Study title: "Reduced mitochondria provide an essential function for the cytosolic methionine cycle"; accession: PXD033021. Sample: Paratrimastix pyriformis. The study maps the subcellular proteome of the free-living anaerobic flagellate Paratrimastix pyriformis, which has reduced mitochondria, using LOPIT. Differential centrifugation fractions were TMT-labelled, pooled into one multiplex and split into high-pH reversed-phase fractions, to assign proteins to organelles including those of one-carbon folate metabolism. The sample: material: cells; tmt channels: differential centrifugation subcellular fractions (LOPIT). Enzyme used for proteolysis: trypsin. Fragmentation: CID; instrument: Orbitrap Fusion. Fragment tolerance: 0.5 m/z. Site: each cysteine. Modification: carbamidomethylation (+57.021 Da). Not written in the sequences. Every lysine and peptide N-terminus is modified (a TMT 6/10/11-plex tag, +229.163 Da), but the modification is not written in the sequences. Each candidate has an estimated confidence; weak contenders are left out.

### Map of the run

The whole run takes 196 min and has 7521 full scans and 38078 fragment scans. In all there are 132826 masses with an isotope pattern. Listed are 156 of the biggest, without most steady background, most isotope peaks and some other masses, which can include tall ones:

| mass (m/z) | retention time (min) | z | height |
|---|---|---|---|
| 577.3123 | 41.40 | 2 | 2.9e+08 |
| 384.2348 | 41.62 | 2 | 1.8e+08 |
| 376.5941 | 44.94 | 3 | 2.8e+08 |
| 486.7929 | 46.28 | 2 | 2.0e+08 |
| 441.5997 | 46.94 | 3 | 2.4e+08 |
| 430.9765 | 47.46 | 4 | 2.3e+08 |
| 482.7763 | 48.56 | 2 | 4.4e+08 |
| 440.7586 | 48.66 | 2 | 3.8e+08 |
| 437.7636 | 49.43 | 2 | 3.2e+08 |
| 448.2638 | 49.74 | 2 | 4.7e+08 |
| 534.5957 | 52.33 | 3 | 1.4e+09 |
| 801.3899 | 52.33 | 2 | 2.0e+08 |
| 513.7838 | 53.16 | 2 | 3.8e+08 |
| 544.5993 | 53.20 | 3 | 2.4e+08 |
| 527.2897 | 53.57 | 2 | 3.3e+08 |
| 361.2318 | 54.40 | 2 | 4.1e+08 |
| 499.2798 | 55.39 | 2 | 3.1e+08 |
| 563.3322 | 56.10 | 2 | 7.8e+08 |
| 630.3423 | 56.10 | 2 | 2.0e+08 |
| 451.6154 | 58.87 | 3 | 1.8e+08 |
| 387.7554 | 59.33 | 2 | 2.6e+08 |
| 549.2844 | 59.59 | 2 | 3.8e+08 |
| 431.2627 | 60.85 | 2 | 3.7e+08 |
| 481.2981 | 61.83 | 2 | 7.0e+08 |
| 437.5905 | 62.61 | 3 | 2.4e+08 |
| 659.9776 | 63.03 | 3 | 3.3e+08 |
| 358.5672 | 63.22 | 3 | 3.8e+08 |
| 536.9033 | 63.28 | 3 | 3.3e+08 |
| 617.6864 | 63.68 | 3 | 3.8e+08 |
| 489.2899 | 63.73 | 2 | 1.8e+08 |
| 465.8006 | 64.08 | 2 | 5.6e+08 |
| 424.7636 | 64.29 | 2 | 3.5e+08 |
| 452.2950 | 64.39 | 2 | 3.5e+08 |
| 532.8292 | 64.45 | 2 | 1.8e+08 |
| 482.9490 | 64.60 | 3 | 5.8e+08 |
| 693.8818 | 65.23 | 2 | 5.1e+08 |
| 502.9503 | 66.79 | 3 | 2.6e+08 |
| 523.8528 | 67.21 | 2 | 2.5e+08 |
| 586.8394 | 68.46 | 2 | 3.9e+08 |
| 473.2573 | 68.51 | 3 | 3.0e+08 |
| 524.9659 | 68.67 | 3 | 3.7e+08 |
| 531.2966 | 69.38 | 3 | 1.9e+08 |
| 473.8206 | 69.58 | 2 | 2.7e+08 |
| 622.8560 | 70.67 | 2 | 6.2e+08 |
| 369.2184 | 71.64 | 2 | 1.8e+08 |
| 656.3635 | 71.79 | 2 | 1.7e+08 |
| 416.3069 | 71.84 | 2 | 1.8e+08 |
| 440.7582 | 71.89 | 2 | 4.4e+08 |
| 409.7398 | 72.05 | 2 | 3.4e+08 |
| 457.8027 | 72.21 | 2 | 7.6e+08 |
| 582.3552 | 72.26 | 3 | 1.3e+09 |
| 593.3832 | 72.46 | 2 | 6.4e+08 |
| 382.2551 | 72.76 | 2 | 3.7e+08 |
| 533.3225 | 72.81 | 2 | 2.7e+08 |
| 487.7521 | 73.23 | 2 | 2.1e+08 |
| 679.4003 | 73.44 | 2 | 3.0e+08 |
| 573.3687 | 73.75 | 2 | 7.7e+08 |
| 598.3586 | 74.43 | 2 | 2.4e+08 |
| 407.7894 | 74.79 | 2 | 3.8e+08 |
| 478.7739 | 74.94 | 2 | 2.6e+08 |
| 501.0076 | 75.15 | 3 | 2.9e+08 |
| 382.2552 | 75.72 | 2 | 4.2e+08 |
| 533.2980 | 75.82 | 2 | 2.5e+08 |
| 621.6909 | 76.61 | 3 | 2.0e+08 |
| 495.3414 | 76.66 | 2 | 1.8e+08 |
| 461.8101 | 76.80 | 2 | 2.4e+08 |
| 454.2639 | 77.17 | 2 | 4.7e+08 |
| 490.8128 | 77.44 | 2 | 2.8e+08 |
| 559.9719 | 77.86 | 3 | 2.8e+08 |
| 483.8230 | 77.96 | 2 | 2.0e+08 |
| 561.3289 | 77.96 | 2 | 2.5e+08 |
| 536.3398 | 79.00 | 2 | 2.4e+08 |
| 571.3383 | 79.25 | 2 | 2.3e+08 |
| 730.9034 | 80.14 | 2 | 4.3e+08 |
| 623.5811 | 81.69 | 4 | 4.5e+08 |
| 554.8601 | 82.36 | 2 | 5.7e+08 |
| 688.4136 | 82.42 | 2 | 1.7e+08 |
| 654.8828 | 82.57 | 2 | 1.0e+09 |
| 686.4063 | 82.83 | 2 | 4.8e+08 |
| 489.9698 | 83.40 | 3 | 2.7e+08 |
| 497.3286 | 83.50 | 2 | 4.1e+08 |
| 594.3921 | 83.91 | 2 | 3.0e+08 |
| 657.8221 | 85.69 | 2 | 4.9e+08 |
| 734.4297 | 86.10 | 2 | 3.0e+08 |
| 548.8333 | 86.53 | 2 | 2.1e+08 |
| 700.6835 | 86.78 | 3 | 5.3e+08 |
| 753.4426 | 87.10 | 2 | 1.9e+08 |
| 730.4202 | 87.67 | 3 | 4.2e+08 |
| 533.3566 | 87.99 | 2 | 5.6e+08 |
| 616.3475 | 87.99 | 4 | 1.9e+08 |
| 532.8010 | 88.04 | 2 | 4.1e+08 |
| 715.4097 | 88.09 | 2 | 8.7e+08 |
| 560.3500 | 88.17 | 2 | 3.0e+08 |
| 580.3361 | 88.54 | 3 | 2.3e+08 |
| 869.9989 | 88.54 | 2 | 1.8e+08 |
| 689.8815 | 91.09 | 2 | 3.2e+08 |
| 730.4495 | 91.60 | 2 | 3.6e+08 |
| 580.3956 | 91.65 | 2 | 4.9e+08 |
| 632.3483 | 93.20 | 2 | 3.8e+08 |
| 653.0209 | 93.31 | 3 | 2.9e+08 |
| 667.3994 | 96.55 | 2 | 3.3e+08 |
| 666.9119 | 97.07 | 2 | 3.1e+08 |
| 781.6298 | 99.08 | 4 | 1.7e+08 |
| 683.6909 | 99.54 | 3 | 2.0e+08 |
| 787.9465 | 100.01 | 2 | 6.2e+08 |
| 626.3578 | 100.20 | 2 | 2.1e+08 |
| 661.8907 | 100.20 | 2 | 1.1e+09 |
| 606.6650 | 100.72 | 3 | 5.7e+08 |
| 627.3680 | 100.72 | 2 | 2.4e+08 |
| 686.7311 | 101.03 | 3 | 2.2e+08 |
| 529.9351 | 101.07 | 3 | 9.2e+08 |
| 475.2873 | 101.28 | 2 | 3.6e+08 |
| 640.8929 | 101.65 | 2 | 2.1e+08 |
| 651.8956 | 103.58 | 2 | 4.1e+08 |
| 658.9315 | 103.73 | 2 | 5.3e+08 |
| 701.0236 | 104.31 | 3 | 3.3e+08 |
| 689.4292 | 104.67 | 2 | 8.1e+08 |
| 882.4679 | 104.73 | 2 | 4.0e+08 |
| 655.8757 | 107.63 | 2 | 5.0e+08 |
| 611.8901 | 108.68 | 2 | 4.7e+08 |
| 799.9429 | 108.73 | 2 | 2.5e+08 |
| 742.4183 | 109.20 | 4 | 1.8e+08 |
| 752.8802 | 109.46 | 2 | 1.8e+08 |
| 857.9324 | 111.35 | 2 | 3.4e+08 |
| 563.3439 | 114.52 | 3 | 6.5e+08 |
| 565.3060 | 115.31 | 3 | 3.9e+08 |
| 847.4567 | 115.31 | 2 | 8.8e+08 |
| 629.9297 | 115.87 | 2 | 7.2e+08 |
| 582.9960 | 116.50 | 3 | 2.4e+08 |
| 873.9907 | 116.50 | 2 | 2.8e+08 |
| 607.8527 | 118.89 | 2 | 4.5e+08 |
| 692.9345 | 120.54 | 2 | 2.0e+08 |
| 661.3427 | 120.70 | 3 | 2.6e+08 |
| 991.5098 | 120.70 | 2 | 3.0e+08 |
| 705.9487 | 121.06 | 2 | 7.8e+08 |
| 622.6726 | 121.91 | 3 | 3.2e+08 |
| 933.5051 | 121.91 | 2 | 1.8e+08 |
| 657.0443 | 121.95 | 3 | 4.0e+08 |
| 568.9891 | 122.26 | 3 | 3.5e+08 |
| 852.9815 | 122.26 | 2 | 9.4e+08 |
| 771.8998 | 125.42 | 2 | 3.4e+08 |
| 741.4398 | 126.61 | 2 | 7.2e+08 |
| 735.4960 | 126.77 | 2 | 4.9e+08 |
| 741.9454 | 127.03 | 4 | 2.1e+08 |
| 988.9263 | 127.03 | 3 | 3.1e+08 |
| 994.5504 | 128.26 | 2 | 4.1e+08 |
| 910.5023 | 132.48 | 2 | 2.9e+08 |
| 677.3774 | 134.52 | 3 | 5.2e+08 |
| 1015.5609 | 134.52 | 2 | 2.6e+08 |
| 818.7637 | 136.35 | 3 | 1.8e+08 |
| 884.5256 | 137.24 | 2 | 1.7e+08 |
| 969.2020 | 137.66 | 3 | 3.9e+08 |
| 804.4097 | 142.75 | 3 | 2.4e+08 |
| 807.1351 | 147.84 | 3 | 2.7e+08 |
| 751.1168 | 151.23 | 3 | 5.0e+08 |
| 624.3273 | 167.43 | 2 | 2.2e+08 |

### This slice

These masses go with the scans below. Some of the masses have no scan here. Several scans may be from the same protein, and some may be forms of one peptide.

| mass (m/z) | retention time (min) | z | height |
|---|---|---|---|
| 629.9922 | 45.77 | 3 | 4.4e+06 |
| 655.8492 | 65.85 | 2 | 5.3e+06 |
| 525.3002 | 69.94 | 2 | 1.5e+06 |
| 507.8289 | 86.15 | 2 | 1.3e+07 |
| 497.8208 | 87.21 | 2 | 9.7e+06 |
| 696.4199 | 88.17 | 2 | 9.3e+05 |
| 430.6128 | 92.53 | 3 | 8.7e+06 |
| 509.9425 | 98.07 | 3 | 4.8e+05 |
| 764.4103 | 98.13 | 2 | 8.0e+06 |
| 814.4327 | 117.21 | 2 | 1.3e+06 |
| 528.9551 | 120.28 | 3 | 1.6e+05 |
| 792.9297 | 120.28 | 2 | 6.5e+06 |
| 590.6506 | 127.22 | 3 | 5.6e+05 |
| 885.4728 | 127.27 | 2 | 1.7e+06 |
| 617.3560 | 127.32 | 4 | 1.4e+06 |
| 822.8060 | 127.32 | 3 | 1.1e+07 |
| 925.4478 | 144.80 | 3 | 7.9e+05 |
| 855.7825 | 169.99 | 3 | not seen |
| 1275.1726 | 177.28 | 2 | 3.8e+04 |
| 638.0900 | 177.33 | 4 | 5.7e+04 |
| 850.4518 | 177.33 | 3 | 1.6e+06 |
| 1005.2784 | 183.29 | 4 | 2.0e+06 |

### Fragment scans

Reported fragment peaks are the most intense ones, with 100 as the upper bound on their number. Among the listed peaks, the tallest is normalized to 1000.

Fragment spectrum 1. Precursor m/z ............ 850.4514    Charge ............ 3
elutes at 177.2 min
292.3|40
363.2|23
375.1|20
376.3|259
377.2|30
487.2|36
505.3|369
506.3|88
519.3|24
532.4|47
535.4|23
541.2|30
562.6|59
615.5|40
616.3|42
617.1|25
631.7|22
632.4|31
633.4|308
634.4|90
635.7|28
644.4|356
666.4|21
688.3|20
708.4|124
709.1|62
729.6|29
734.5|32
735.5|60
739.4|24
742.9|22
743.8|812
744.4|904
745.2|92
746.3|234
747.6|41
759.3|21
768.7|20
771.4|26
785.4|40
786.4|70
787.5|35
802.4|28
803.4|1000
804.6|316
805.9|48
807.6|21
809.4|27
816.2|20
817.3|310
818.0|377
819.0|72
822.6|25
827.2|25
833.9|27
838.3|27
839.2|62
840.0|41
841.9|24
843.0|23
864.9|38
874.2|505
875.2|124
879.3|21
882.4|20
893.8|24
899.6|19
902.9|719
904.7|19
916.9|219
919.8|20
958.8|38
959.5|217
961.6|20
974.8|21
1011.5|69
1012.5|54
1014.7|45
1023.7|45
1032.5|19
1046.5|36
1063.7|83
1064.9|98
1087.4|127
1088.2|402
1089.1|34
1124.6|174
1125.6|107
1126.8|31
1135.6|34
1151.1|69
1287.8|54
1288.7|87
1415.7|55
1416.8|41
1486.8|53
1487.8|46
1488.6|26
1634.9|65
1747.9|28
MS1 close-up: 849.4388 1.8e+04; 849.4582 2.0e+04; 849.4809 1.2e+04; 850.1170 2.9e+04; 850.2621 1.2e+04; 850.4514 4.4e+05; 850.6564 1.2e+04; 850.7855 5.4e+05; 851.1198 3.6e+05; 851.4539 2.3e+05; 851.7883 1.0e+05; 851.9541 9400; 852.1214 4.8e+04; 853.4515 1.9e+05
Peak assignments: y1 +K (376.3) | y2 +E (505.3) | y3 +Q (633.4) | y4 +L (746.3) | y5 +G (803.4) | y7 +FI (1063.7) | b3 +GMT (519.3) | b4 +F (666.4) | b6 +TD (882.4) | b7 +E (1011.5) | b8 +L (1124.6) | b9(2+) +Y (644.4) | b10 +Q (1415.7) | b10(2+) (708.4) | b11 +A (1486.8) | b11(2+) (743.8) | b12(2+) +F (817.3) | b13(2+) +I (874.2) | b14(2+) +G (902.9) | b17(2+) +LQE (1087.4) | y3-17 (616.3) | y5-17 (786.4) | y7-17 (1046.5) | b13-18(2+) (864.9) | a5 (739.4) | y1 13C (377.2) | y2 13C (506.3) | y3 13C (634.4) | y5-17 13C (787.5) | y5 13C (804.6) | b7 13C (1012.5) | b8 13C (1125.6) | b10 13C (1416.8) | b11 13C (1487.8)
Sequence: GMTFTDELYQAFIGLQEK - confident

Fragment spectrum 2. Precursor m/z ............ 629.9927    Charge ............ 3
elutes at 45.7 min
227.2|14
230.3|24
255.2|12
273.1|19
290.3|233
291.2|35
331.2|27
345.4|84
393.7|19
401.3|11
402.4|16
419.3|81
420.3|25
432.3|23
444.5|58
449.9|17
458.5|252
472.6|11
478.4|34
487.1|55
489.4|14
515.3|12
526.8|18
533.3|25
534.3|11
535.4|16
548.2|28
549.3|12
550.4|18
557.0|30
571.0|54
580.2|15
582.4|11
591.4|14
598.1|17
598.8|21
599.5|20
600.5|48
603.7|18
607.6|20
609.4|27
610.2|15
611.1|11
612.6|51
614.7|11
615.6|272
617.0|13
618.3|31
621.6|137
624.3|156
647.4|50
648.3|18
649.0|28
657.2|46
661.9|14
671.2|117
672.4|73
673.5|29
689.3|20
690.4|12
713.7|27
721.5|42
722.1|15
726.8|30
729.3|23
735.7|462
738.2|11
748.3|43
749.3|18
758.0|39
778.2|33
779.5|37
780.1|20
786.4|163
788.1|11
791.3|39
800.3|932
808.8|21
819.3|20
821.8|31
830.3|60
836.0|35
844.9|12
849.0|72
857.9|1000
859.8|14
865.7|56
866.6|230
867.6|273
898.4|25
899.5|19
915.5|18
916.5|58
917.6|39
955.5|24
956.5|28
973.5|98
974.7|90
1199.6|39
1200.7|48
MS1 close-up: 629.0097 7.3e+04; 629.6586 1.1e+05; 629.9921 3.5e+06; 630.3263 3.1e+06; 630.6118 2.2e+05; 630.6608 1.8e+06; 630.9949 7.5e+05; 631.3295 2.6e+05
Peak assignments: y2 +DR (290.3) | y3 +E (419.3) | y4 +E (548.2) | y5 +V (647.4) | y8 +PAT (916.5) | y9 +G (973.5) | y11 +PE (1199.6) | y11(2+) (600.5) | y14(2+) +TTR (779.5) | b1 +T (331.2) | b2 +T (432.3) | b3 +T (533.3) | b4(2+) +R (345.4) | b5 +P (786.4) | b9(2+) (571.0) | b10(2+) +T (621.6) | b11(2+) +V (671.2) | b12(2+) +E (735.7) | b13(2+) +E (800.3) | b14(2+) +D (857.9) | y9-17 (956.5) | b6(2+) or y8(2+) (458.5) | p-18(3+) (624.3) | y3 13C (420.3) | b3 13C (534.3) | y4 13C (549.3) | y5 13C (648.3) | y8 13C (917.6)
Sequence: TTTRPEGPATVEEDR - confident

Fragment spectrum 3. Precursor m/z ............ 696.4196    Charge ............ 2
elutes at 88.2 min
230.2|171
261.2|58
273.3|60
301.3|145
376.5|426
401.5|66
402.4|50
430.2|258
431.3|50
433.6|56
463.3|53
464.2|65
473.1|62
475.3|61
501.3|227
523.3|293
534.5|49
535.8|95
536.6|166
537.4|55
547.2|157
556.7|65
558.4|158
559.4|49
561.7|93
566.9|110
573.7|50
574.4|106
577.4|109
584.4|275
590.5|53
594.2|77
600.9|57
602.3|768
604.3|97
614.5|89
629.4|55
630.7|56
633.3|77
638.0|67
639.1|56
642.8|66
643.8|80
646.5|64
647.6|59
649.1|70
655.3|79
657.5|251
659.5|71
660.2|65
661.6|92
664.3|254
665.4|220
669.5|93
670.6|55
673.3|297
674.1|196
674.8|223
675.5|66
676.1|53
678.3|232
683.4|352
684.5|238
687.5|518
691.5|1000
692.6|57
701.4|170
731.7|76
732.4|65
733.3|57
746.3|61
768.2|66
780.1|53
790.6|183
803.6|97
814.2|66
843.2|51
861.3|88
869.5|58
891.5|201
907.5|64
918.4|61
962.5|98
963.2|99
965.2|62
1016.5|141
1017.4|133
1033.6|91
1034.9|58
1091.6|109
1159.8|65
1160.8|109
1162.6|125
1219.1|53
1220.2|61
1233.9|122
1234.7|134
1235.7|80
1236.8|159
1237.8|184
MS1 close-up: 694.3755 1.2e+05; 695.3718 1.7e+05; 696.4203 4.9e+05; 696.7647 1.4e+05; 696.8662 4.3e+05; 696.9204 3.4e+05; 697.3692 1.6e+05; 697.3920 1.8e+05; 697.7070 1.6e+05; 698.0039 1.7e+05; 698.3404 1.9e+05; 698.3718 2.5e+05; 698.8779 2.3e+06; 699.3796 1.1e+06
Peak assignments: y1 +K (376.5) | y2 +F (523.3) | y3 +A (594.2) | y4 +P (691.5) | y5 +V (790.6) | y6 +T (891.5) | y7 +A (962.5) | y8 +E (1091.6) | b1 +A (301.3) | b2 +E (430.2) | b3 +A (501.3) | b4 +T (602.3) | b5 +V (701.4) | b7 +PA (869.5) | b8 +F (1016.5) | y3-17 (577.4) | b4-18 (584.4) | b5-18 (683.4) | a1 (273.3) | p-18(2+) (687.5) | b2 13C (431.3) | y4 13C (692.6)
Sequence: AEATVPAFK - confident

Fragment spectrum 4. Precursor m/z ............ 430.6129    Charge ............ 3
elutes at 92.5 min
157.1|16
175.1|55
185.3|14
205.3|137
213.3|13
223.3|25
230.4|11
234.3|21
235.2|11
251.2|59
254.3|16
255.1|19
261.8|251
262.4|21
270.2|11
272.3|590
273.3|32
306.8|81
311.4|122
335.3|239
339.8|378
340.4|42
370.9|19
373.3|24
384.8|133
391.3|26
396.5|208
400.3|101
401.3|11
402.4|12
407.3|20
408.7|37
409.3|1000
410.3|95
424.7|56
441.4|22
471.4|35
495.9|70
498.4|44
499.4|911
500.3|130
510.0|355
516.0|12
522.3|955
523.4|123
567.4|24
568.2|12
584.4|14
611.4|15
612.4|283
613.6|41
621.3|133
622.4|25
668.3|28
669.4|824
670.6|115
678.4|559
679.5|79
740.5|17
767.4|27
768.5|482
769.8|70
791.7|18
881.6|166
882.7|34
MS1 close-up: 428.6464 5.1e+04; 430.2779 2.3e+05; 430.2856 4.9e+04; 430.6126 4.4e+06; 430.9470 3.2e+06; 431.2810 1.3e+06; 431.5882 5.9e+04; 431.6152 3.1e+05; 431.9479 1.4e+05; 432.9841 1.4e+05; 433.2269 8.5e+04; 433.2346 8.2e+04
Peak assignments: y1 +R (175.1) | y2 +P (272.3) | y3 +H (409.3) | y3(2+) (205.3) | y4 +L (522.3) | y4(2+) (261.8) | y5 +V (621.3) | y5(2+) (311.4) | y6 +G (678.4) | y6(2+) (339.8) | y7(2+) +I (396.5) | b2 +LG (400.3) | b3 +V (499.4) | b4 +I (612.4) | b4(2+) (306.8) | b5 +G (669.4) | b5(2+) (335.3) | b6 +V (768.5) | b6(2+) (384.8) | b7 +L (881.6) | b7(2+) (441.4) | b8(2+) +H (510.0) | y3-18 (391.3) | a3 (471.4) | b2 13C (401.3) | y3 13C (410.3) | b3 13C (500.3) | y4 13C (523.4) | b4 13C (613.6) | y5 13C (622.4) | b5 13C (670.6) | y6 13C (679.5) | b7 13C (882.7)
Sequence: LGVIGVLHPR - confident

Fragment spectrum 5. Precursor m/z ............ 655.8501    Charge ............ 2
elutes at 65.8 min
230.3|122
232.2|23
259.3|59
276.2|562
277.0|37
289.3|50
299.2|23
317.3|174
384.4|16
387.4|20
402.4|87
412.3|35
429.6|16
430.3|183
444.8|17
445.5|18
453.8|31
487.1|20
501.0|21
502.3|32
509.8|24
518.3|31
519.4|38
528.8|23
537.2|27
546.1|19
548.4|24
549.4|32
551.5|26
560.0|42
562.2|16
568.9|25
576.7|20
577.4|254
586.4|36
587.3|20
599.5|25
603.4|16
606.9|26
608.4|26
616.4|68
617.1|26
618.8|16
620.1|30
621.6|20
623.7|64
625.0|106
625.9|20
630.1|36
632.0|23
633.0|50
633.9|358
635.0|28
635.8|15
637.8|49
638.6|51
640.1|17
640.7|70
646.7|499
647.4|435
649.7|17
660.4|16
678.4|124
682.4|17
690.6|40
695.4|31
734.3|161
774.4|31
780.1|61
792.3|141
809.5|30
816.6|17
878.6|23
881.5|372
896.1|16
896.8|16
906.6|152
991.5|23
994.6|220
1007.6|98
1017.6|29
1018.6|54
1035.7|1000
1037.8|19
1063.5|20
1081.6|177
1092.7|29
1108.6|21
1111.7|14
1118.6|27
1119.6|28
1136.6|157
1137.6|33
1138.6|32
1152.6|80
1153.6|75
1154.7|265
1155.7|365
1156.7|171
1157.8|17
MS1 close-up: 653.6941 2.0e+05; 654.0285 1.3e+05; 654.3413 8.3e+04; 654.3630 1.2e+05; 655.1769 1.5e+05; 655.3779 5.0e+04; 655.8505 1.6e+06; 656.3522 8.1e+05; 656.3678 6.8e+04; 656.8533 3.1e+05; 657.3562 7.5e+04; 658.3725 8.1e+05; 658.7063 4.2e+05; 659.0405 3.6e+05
Peak assignments: y2 +TR (276.2) | y6 (734.3) | y7 +F (881.5) | y8 +I (994.6) | b1 +S (317.3) | b2 +I (430.3) | b3 +F (577.4) | b4 +T (678.4) | b6 +NN (906.6) | b7 +E (1035.7) | b8 +T (1136.6) | y2-17 (259.3) | y4-17 (502.3) | b2-18 (412.3) | b4-18 (660.4) | b7-18 (1017.6) | b7-17 (1018.6) | b8-18 (1118.6) | b8-17 (1119.6) | a1 (289.3) | a2 (402.4) | a3 (549.4) | a7 (1007.6) | p-18(2+) (646.7) | b8 13C (1137.6)
Sequence: SIFTNNETR - confident

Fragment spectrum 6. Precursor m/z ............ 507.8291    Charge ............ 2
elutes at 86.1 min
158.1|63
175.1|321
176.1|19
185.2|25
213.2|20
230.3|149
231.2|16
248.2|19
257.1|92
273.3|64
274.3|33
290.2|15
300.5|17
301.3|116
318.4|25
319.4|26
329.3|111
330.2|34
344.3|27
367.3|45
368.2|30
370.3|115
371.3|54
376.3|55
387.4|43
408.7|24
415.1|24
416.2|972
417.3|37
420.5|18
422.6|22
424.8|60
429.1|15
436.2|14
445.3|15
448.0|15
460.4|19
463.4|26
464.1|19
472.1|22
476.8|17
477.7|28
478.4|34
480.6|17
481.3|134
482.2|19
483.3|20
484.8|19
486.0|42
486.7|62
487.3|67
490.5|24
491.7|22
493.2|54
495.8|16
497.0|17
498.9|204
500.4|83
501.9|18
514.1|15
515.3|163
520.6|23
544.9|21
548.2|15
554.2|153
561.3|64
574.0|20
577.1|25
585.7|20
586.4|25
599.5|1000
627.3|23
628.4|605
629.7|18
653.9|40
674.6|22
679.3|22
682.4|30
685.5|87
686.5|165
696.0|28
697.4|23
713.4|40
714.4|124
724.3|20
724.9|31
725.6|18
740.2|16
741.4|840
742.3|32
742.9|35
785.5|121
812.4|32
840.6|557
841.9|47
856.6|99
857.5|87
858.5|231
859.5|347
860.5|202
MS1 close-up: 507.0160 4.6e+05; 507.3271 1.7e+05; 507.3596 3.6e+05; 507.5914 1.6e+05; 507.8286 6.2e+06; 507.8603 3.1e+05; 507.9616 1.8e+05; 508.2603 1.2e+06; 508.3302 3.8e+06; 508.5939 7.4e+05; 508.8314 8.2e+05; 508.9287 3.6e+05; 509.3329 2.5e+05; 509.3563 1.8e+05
Peak assignments: y1 +R (175.1) | y3 +LV (387.4) | y4 +I (500.4) | y5 +V (599.5) | y6 +D (714.4) | b1 +A (301.3) | b2 +D (416.2) | b3 +V (515.3) | b4 +I (628.4) | b5 +L (741.4) | b6 +V (840.6) | y1-17 (158.1) | y2-17 (257.1) | y3-17 (370.3) | y6-17 (697.4) | a1 (273.3) | a3 (487.3) | p-18(2+) (498.9) | b2 13C (417.3) | b5 13C (742.3)
Sequence: ADVILVR - confident

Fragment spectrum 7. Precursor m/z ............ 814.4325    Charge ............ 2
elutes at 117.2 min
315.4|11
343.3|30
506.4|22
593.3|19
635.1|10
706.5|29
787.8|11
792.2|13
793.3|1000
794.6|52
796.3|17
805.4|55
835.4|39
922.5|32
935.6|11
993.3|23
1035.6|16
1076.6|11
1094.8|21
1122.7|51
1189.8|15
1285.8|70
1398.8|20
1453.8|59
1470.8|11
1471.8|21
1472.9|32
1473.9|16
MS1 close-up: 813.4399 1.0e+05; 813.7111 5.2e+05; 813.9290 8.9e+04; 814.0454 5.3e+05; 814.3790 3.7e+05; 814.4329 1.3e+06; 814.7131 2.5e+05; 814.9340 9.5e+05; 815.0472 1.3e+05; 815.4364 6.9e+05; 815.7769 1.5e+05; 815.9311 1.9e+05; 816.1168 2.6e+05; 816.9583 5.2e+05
Peak assignments: y7 (793.3) | y10 +SLE (1122.7) | y11 +Y (1285.8) | b1 +L (343.3) | b2 +Y (506.4) | b5 +SLE (835.4) | b8 +SAT (1094.8) | b11 +LMD (1453.8) | b8-18 (1076.6) | b9-18 (1189.8) | a1 (315.4) | p-18(2+) (805.4)
Sequence: LYSLESATLMDR - confident

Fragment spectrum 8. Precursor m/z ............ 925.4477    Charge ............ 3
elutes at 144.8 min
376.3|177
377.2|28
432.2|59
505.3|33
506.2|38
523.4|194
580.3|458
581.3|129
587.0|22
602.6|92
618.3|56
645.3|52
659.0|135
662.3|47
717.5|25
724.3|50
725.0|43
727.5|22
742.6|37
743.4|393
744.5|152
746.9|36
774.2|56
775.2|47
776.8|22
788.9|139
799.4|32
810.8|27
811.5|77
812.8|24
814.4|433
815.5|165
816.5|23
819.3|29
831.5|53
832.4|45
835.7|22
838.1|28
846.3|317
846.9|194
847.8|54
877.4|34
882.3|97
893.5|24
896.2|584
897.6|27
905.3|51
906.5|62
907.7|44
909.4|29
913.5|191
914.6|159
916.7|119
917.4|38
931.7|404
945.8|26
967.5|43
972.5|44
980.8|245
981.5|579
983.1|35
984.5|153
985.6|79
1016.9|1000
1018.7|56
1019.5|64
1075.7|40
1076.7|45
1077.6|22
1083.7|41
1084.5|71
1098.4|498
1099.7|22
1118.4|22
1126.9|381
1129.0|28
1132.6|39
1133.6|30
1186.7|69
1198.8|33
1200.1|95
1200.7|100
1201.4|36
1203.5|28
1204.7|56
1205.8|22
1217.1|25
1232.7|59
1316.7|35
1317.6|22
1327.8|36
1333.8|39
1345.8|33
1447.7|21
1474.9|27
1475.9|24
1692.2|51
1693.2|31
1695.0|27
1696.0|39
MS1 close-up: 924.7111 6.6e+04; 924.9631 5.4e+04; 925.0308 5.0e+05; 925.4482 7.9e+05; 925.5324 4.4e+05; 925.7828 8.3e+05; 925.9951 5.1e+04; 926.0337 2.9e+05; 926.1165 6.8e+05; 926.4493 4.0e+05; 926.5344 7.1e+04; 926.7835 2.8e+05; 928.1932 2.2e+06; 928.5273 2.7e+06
Peak assignments: y1 +K (376.3) | y2 +F (523.4) | y3 +G (580.3) | y4 +Y (743.4) | y5 +A (814.4) | y6 +V (913.5) | y7 +A (984.5) | y8 +V (1083.7) | y9 +D (1198.8) | y10 +E (1327.8) | b2 +SD (432.2) | b4 +VM (662.3) | b5 +H (799.4) | b8 +ECD (1203.5) | b8(2+) (602.6) | b9 +L (1316.7) | b9(2+) (659.0) | b10 +M (1447.7) | b10(2+) (724.3) | b11(2+) +E (788.9) | b12(2+) +D (846.3) | b13(2+) +V (896.2) | b14(2+) +A (931.7) | b15(2+) +V (980.8) | b16(2+) +A (1016.9) | b17(2+) +Y (1098.4) | b18(2+) +G (1126.9) | b19(2+) +F (1200.1) | y2-18 (505.3) | y7-17 (967.5) | y1 13C (377.2) | y3 13C (581.3) | y4 13C (744.5) | y5 13C (815.5) | y7 13C (985.6) | b9 13C (1317.6)
Sequence: SDVMHECDLMEDVAVAYGFK - confident

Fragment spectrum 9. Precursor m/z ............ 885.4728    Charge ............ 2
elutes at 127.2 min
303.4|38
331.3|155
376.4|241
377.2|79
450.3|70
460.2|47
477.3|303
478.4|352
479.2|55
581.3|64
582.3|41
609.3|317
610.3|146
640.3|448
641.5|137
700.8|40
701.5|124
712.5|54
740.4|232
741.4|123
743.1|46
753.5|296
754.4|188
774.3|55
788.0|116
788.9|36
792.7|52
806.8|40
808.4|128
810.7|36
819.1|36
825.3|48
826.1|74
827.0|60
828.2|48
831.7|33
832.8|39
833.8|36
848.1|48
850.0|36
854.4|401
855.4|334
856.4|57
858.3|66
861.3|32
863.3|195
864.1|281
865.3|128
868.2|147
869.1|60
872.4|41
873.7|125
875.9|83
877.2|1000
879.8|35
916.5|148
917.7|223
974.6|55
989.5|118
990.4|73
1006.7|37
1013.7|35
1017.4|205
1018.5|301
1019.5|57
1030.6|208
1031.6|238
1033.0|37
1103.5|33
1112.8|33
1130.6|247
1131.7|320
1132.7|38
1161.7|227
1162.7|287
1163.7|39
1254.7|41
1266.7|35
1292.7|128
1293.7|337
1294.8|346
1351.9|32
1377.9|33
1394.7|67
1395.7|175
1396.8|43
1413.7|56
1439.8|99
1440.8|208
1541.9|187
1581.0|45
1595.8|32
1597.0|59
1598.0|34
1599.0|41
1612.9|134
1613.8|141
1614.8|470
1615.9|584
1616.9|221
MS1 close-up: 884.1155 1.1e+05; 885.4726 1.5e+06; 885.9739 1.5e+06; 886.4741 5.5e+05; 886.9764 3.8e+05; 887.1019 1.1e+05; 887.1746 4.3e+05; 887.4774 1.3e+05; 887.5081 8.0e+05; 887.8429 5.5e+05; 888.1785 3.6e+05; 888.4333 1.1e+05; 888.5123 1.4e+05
Peak assignments: y1 +K (376.4) | y2 +T (477.3) | y3 +Y (640.3) | y4 +L (753.5) | y5 +Y (916.5) | y6 +N (1030.6) | y7 +M (1161.7) | y8 +M (1292.7) | y9 +F (1439.8) | b1 +T (331.3) | b2 +F (478.4) | b3 +M (609.3) | b4 +M (740.4) | b5 +N (854.4) | b6 +Y (1017.4) | b7 +L (1130.6) | b8 +Y (1293.7) | b9 +T (1394.7) | a1 (303.4) | a4 (712.5) | a6 (989.5) | y1 13C (377.2) | b2 13C (479.2) | b3 13C (610.3) | y3 13C (641.5) | b4 13C (741.4) | y4 13C (754.4)
Sequence: TFMMNYLYTK - confident

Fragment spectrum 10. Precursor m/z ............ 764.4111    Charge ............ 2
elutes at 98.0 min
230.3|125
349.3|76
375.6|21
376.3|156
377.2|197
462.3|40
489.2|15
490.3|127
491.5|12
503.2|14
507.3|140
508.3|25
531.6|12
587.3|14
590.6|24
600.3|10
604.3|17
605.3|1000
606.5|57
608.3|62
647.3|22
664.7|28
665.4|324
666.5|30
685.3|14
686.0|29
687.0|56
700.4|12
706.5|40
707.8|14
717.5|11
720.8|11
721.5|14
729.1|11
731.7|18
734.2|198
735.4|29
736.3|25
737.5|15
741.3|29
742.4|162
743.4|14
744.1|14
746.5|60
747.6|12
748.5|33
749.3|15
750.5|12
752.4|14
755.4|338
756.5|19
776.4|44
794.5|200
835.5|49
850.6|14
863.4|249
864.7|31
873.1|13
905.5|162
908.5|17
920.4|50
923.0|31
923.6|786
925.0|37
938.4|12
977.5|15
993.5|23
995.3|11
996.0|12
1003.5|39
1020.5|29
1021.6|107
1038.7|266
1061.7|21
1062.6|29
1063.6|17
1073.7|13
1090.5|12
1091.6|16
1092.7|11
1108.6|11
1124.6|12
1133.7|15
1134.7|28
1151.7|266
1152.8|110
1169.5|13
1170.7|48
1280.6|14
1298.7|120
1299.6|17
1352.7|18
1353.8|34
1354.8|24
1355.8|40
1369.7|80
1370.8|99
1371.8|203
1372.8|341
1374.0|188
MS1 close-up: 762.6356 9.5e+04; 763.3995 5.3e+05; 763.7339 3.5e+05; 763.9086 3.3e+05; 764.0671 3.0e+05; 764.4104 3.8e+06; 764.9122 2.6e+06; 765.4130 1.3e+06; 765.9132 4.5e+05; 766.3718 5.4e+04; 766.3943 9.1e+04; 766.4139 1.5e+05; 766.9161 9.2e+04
Peak assignments: y1 +K (376.3) | y2 +M (507.3) | y3 +T (608.3) | y4 +G (665.4) | y5 +E (794.5) | y6 +E (923.6) | y7 +D (1038.7) | y8 +L (1151.7) | b1 +F (377.2) | b2 +L (490.3) | b3 +D (605.3) | b5 +EE (863.4) | b6 +G (920.4) | b7 +T (1021.6) | y4-18 (647.3) | y5-18 (776.4) | y6-18 (905.5) | y7-18 (1020.5) | b7-18 (1003.5) | a1 (349.3) | a4 (706.5) | a5 (835.5) | a7 (993.5) | p-18(2+) (755.4) | b2 13C (491.5) | y2 13C (508.3) | y4 13C (666.5) | y8 13C (1152.8)
Sequence: FLDEEGTMK - confident

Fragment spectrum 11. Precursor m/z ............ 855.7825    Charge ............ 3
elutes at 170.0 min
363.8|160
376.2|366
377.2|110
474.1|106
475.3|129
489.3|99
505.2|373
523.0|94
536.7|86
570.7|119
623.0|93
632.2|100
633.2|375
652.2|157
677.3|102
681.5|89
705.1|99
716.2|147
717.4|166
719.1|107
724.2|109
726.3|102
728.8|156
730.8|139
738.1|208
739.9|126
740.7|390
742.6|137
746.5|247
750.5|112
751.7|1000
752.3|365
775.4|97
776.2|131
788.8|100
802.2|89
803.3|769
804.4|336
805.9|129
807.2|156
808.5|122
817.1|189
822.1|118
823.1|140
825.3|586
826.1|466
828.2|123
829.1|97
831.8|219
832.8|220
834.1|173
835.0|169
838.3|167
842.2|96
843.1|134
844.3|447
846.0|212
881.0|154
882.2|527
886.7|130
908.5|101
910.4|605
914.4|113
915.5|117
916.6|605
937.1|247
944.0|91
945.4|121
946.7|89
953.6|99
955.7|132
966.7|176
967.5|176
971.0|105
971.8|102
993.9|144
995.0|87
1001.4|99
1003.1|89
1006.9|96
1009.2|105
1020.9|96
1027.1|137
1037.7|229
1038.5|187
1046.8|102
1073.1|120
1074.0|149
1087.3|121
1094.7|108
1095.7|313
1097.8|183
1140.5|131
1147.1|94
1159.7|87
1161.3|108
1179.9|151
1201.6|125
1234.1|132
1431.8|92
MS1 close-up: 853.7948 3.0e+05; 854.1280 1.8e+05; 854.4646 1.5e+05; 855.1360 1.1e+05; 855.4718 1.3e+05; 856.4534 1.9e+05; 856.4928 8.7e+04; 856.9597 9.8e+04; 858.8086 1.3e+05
Relative to scan 1, this peptide measures about 15.99 Da heavier. The peaks in common include that scan's y1, y2, y3, y4 and y5. Moved by the same mass, divided by the ion's charge: that scan's b8 to 1140.5, b9(2+) to 652.2, b10(2+) to 716.2, b11(2+) to 751.7, b12(2+) to 825.3.
Peak assignments: y1 +K (376.2) | y2 +E (505.2) | y3 +Q (633.2) | y4 +L (746.5) | y5 +G (803.3) | y6 +I (916.6) | b8 (1140.5) | b9(2+) +Y (652.2) | b10(2+) +Q (716.2) | b11(2+) +A (751.7) | b12(2+) +F (825.3) | b13(2+) +I (882.2) | b14(2+) +G (910.4) | b17(2+) +LQE (1095.7) | y1 13C (377.2) | y5 13C (804.4)
Sequence: GM[+15.9949]TFTDELYQAFIGLQEK - confident

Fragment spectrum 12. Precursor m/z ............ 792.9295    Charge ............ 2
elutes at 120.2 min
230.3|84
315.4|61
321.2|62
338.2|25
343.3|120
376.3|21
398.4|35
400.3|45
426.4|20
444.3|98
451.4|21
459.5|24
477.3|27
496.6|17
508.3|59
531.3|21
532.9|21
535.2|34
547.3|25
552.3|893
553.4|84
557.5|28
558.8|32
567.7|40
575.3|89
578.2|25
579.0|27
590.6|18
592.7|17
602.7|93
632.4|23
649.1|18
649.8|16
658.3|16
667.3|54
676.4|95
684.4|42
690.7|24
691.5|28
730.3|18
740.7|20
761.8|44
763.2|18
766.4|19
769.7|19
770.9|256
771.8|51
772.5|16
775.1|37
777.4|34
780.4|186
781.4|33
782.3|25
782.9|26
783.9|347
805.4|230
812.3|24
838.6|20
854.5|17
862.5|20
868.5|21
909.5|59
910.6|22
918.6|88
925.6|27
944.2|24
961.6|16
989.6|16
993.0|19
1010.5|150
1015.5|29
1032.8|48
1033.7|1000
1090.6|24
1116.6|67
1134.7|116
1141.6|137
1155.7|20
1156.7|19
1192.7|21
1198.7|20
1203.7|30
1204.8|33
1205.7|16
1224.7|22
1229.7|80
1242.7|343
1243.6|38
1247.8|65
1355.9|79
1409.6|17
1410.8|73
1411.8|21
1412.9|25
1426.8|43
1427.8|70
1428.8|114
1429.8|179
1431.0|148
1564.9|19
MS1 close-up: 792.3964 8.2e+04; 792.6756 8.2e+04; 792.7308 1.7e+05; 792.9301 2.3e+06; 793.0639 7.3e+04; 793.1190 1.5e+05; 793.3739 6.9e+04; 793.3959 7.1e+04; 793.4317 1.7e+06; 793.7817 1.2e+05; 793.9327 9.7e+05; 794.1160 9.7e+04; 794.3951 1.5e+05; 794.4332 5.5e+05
Peak assignments: y2 +YR (338.2) | y3 +I (451.4) | y4 +T (552.3) | y5 +D (667.3) | y6 +L (780.4) | y7 +E (909.5) | y8 +T (1010.5) | y9 +M (1141.6) | y10 +T (1242.7) | b1 +L (343.3) | b2 +T (444.3) | b3 +M (575.3) | b4 +T (676.4) | b5 +E (805.4) | b6 +L (918.6) | b7 +D (1033.7) | b8 +T (1134.7) | b9 +I (1247.8) | b10 +Y (1410.8) | y2-17 (321.2) | y4-17 (535.2) | b2-18 (426.4) | b3-18 (557.5) | b7-18 (1015.5) | b8-18 (1116.6) | b9-18 (1229.7) | a1 (315.4) | a3 (547.3) | a5 (777.4) | p-18(2+) (783.9) | y4 13C (553.4) | y6 13C (781.4) | y7 13C (910.6) | y10 13C (1243.6) | b10 13C (1411.8)
Sequence: LTMTELDTIYR - confident

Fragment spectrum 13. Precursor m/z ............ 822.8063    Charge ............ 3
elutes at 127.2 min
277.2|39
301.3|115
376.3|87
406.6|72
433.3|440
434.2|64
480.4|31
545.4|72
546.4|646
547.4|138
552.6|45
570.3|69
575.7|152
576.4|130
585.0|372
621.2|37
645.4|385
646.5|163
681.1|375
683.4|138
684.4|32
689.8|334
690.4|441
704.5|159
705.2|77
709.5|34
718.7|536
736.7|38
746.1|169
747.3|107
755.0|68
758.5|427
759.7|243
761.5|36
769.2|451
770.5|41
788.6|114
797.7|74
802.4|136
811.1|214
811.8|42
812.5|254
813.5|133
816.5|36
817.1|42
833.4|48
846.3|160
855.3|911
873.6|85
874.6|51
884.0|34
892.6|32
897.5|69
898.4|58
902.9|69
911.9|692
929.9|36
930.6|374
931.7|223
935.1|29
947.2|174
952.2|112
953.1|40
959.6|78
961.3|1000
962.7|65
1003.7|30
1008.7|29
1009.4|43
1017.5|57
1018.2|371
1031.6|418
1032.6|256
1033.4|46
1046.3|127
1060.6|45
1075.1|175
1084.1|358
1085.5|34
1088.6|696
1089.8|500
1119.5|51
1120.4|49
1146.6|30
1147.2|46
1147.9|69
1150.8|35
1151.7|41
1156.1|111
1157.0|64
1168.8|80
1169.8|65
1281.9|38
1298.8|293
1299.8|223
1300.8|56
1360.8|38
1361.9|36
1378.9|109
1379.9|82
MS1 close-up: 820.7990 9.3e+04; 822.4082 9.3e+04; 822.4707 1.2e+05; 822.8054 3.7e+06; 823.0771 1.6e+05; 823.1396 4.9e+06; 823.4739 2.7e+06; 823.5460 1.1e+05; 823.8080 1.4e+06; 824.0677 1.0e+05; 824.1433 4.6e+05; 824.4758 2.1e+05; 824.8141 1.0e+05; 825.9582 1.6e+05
Peak assignments: y1 +K (376.3) | y2 +G (433.3) | y3 +I (546.4) | y4 +V (645.4) | y5 +L (758.5) | y6 +D (873.6) | y7 +G (930.6) | y8 +T (1031.6) | y9 +H (1168.8) | y9(2+) (585.0) | y10 +L (1281.9) | y11 +P (1378.9) | y11(2+) (689.8) | y14(2+) +EFE (892.6) | b1 +A (301.3) | b4 +PAT (570.3) | b5 +I (683.4) | b6 +E (812.5) | b7 +F (959.6) | b8 +E (1088.6) | b10 +PL (1298.8) | b11(2+) +H (718.7) | b12(2+) +T (769.2) | b13(2+) +G (797.7) | b14(2+) +D (855.3) | b15(2+) +L (911.9) | b16(2+) +V (961.3) | b17(2+) +I (1017.5) | b18(2+) +G (1046.3) | y11-18 (1360.8) | b13-18(2+) (788.6) | b16-18(2+) (952.2) | a8 (1060.6) | y2 13C (434.2) | y3 13C (547.4) | y4 13C (646.5) | b5 13C (684.4) | b6 13C (813.5) | y6 13C (874.6) | y7 13C (931.7) | y8 13C (1032.6) | b8 13C (1089.8) | y9 13C (1169.8) | b10 13C (1299.8) | y11 13C (1379.9)
Sequence: APATIEFEPLHTGDLVIGK - confident

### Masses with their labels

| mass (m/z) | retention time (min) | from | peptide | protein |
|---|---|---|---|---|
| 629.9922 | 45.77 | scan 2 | TTTRPEGPATVEEDR | phenylalanine--tRNA ligase (A0ABQ8UT16) |
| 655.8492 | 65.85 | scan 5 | SIFTNNETR | Ran-binding protein 17 (A0ABQ8UNV5) |
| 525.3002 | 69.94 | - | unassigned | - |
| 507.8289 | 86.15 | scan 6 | ADVILVR | phenylalanine--tRNA ligase (A0ABQ8UT16) |
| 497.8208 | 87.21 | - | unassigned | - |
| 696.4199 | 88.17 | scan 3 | AEATVPAFK | SH3 domain-containing protein (A0ABQ8UF51) |
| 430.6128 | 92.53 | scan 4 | LGVIGVLHPR | phenylalanine--tRNA ligase (A0ABQ8UT16) |
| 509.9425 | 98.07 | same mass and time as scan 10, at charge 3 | FLDEEGTMK | phenylalanine--tRNA ligase (A0ABQ8UT16) |
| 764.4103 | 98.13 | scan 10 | FLDEEGTMK | phenylalanine--tRNA ligase (A0ABQ8UT16) |
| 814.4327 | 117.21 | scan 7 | LYSLESATLMDR | Ran-binding protein 17 (A0ABQ8UNV5) |
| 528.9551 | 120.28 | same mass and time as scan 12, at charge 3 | LTMTELDTIYR | SH3 domain-containing protein (A0ABQ8UF51) |
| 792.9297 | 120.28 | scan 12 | LTMTELDTIYR | SH3 domain-containing protein (A0ABQ8UF51) |
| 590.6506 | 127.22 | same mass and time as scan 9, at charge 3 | TFMMNYLYTK | Ran-binding protein 17 (A0ABQ8UNV5) |
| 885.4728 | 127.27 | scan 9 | TFMMNYLYTK | Ran-binding protein 17 (A0ABQ8UNV5) |
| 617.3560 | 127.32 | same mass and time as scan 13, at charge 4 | APATIEFEPLHTGDLVIGK | phenylalanine--tRNA ligase (A0ABQ8UT16) |
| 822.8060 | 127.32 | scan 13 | APATIEFEPLHTGDLVIGK | phenylalanine--tRNA ligase (A0ABQ8UT16) |
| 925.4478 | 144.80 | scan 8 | SDVMHECDLMEDVAVAYGFK | phenylalanine--tRNA ligase (A0ABQ8UT16) |
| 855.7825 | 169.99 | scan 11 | GM[+15.9949]TFTDELYQAFIGLQEK | phenylalanine--tRNA ligase (A0ABQ8UT16) |
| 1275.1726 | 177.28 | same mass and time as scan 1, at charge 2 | GMTFTDELYQAFIGLQEK | phenylalanine--tRNA ligase (A0ABQ8UT16) |
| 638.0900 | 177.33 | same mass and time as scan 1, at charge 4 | GMTFTDELYQAFIGLQEK | phenylalanine--tRNA ligase (A0ABQ8UT16) |
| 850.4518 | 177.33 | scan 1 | GMTFTDELYQAFIGLQEK | phenylalanine--tRNA ligase (A0ABQ8UT16) |
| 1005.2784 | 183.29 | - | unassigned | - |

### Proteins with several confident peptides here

- Scans 1, 2, 4, 6, 8, 10, 11 and 13: 7 peptides of phenylalanine--tRNA ligase (PAPYR_881, A0ABQ8UT16). These scans cover residues 40-48, 109-126, 158-176, 358-377 and 550-581 of its 610 residues.
- Scans 3 and 12: 2 peptides of SH3 domain-containing protein (PAPYR_6438, A0ABQ8UF51). These scans cover residues 1546-1556 and 1672-1680 of its 1843 residues.
- Scans 5, 7 and 9: 3 peptides of Ran-binding protein 17 (PAPYR_3866, A0ABQ8UNV5). These scans cover residues 75-84, 269-280 and 316-324 of its 521 residues.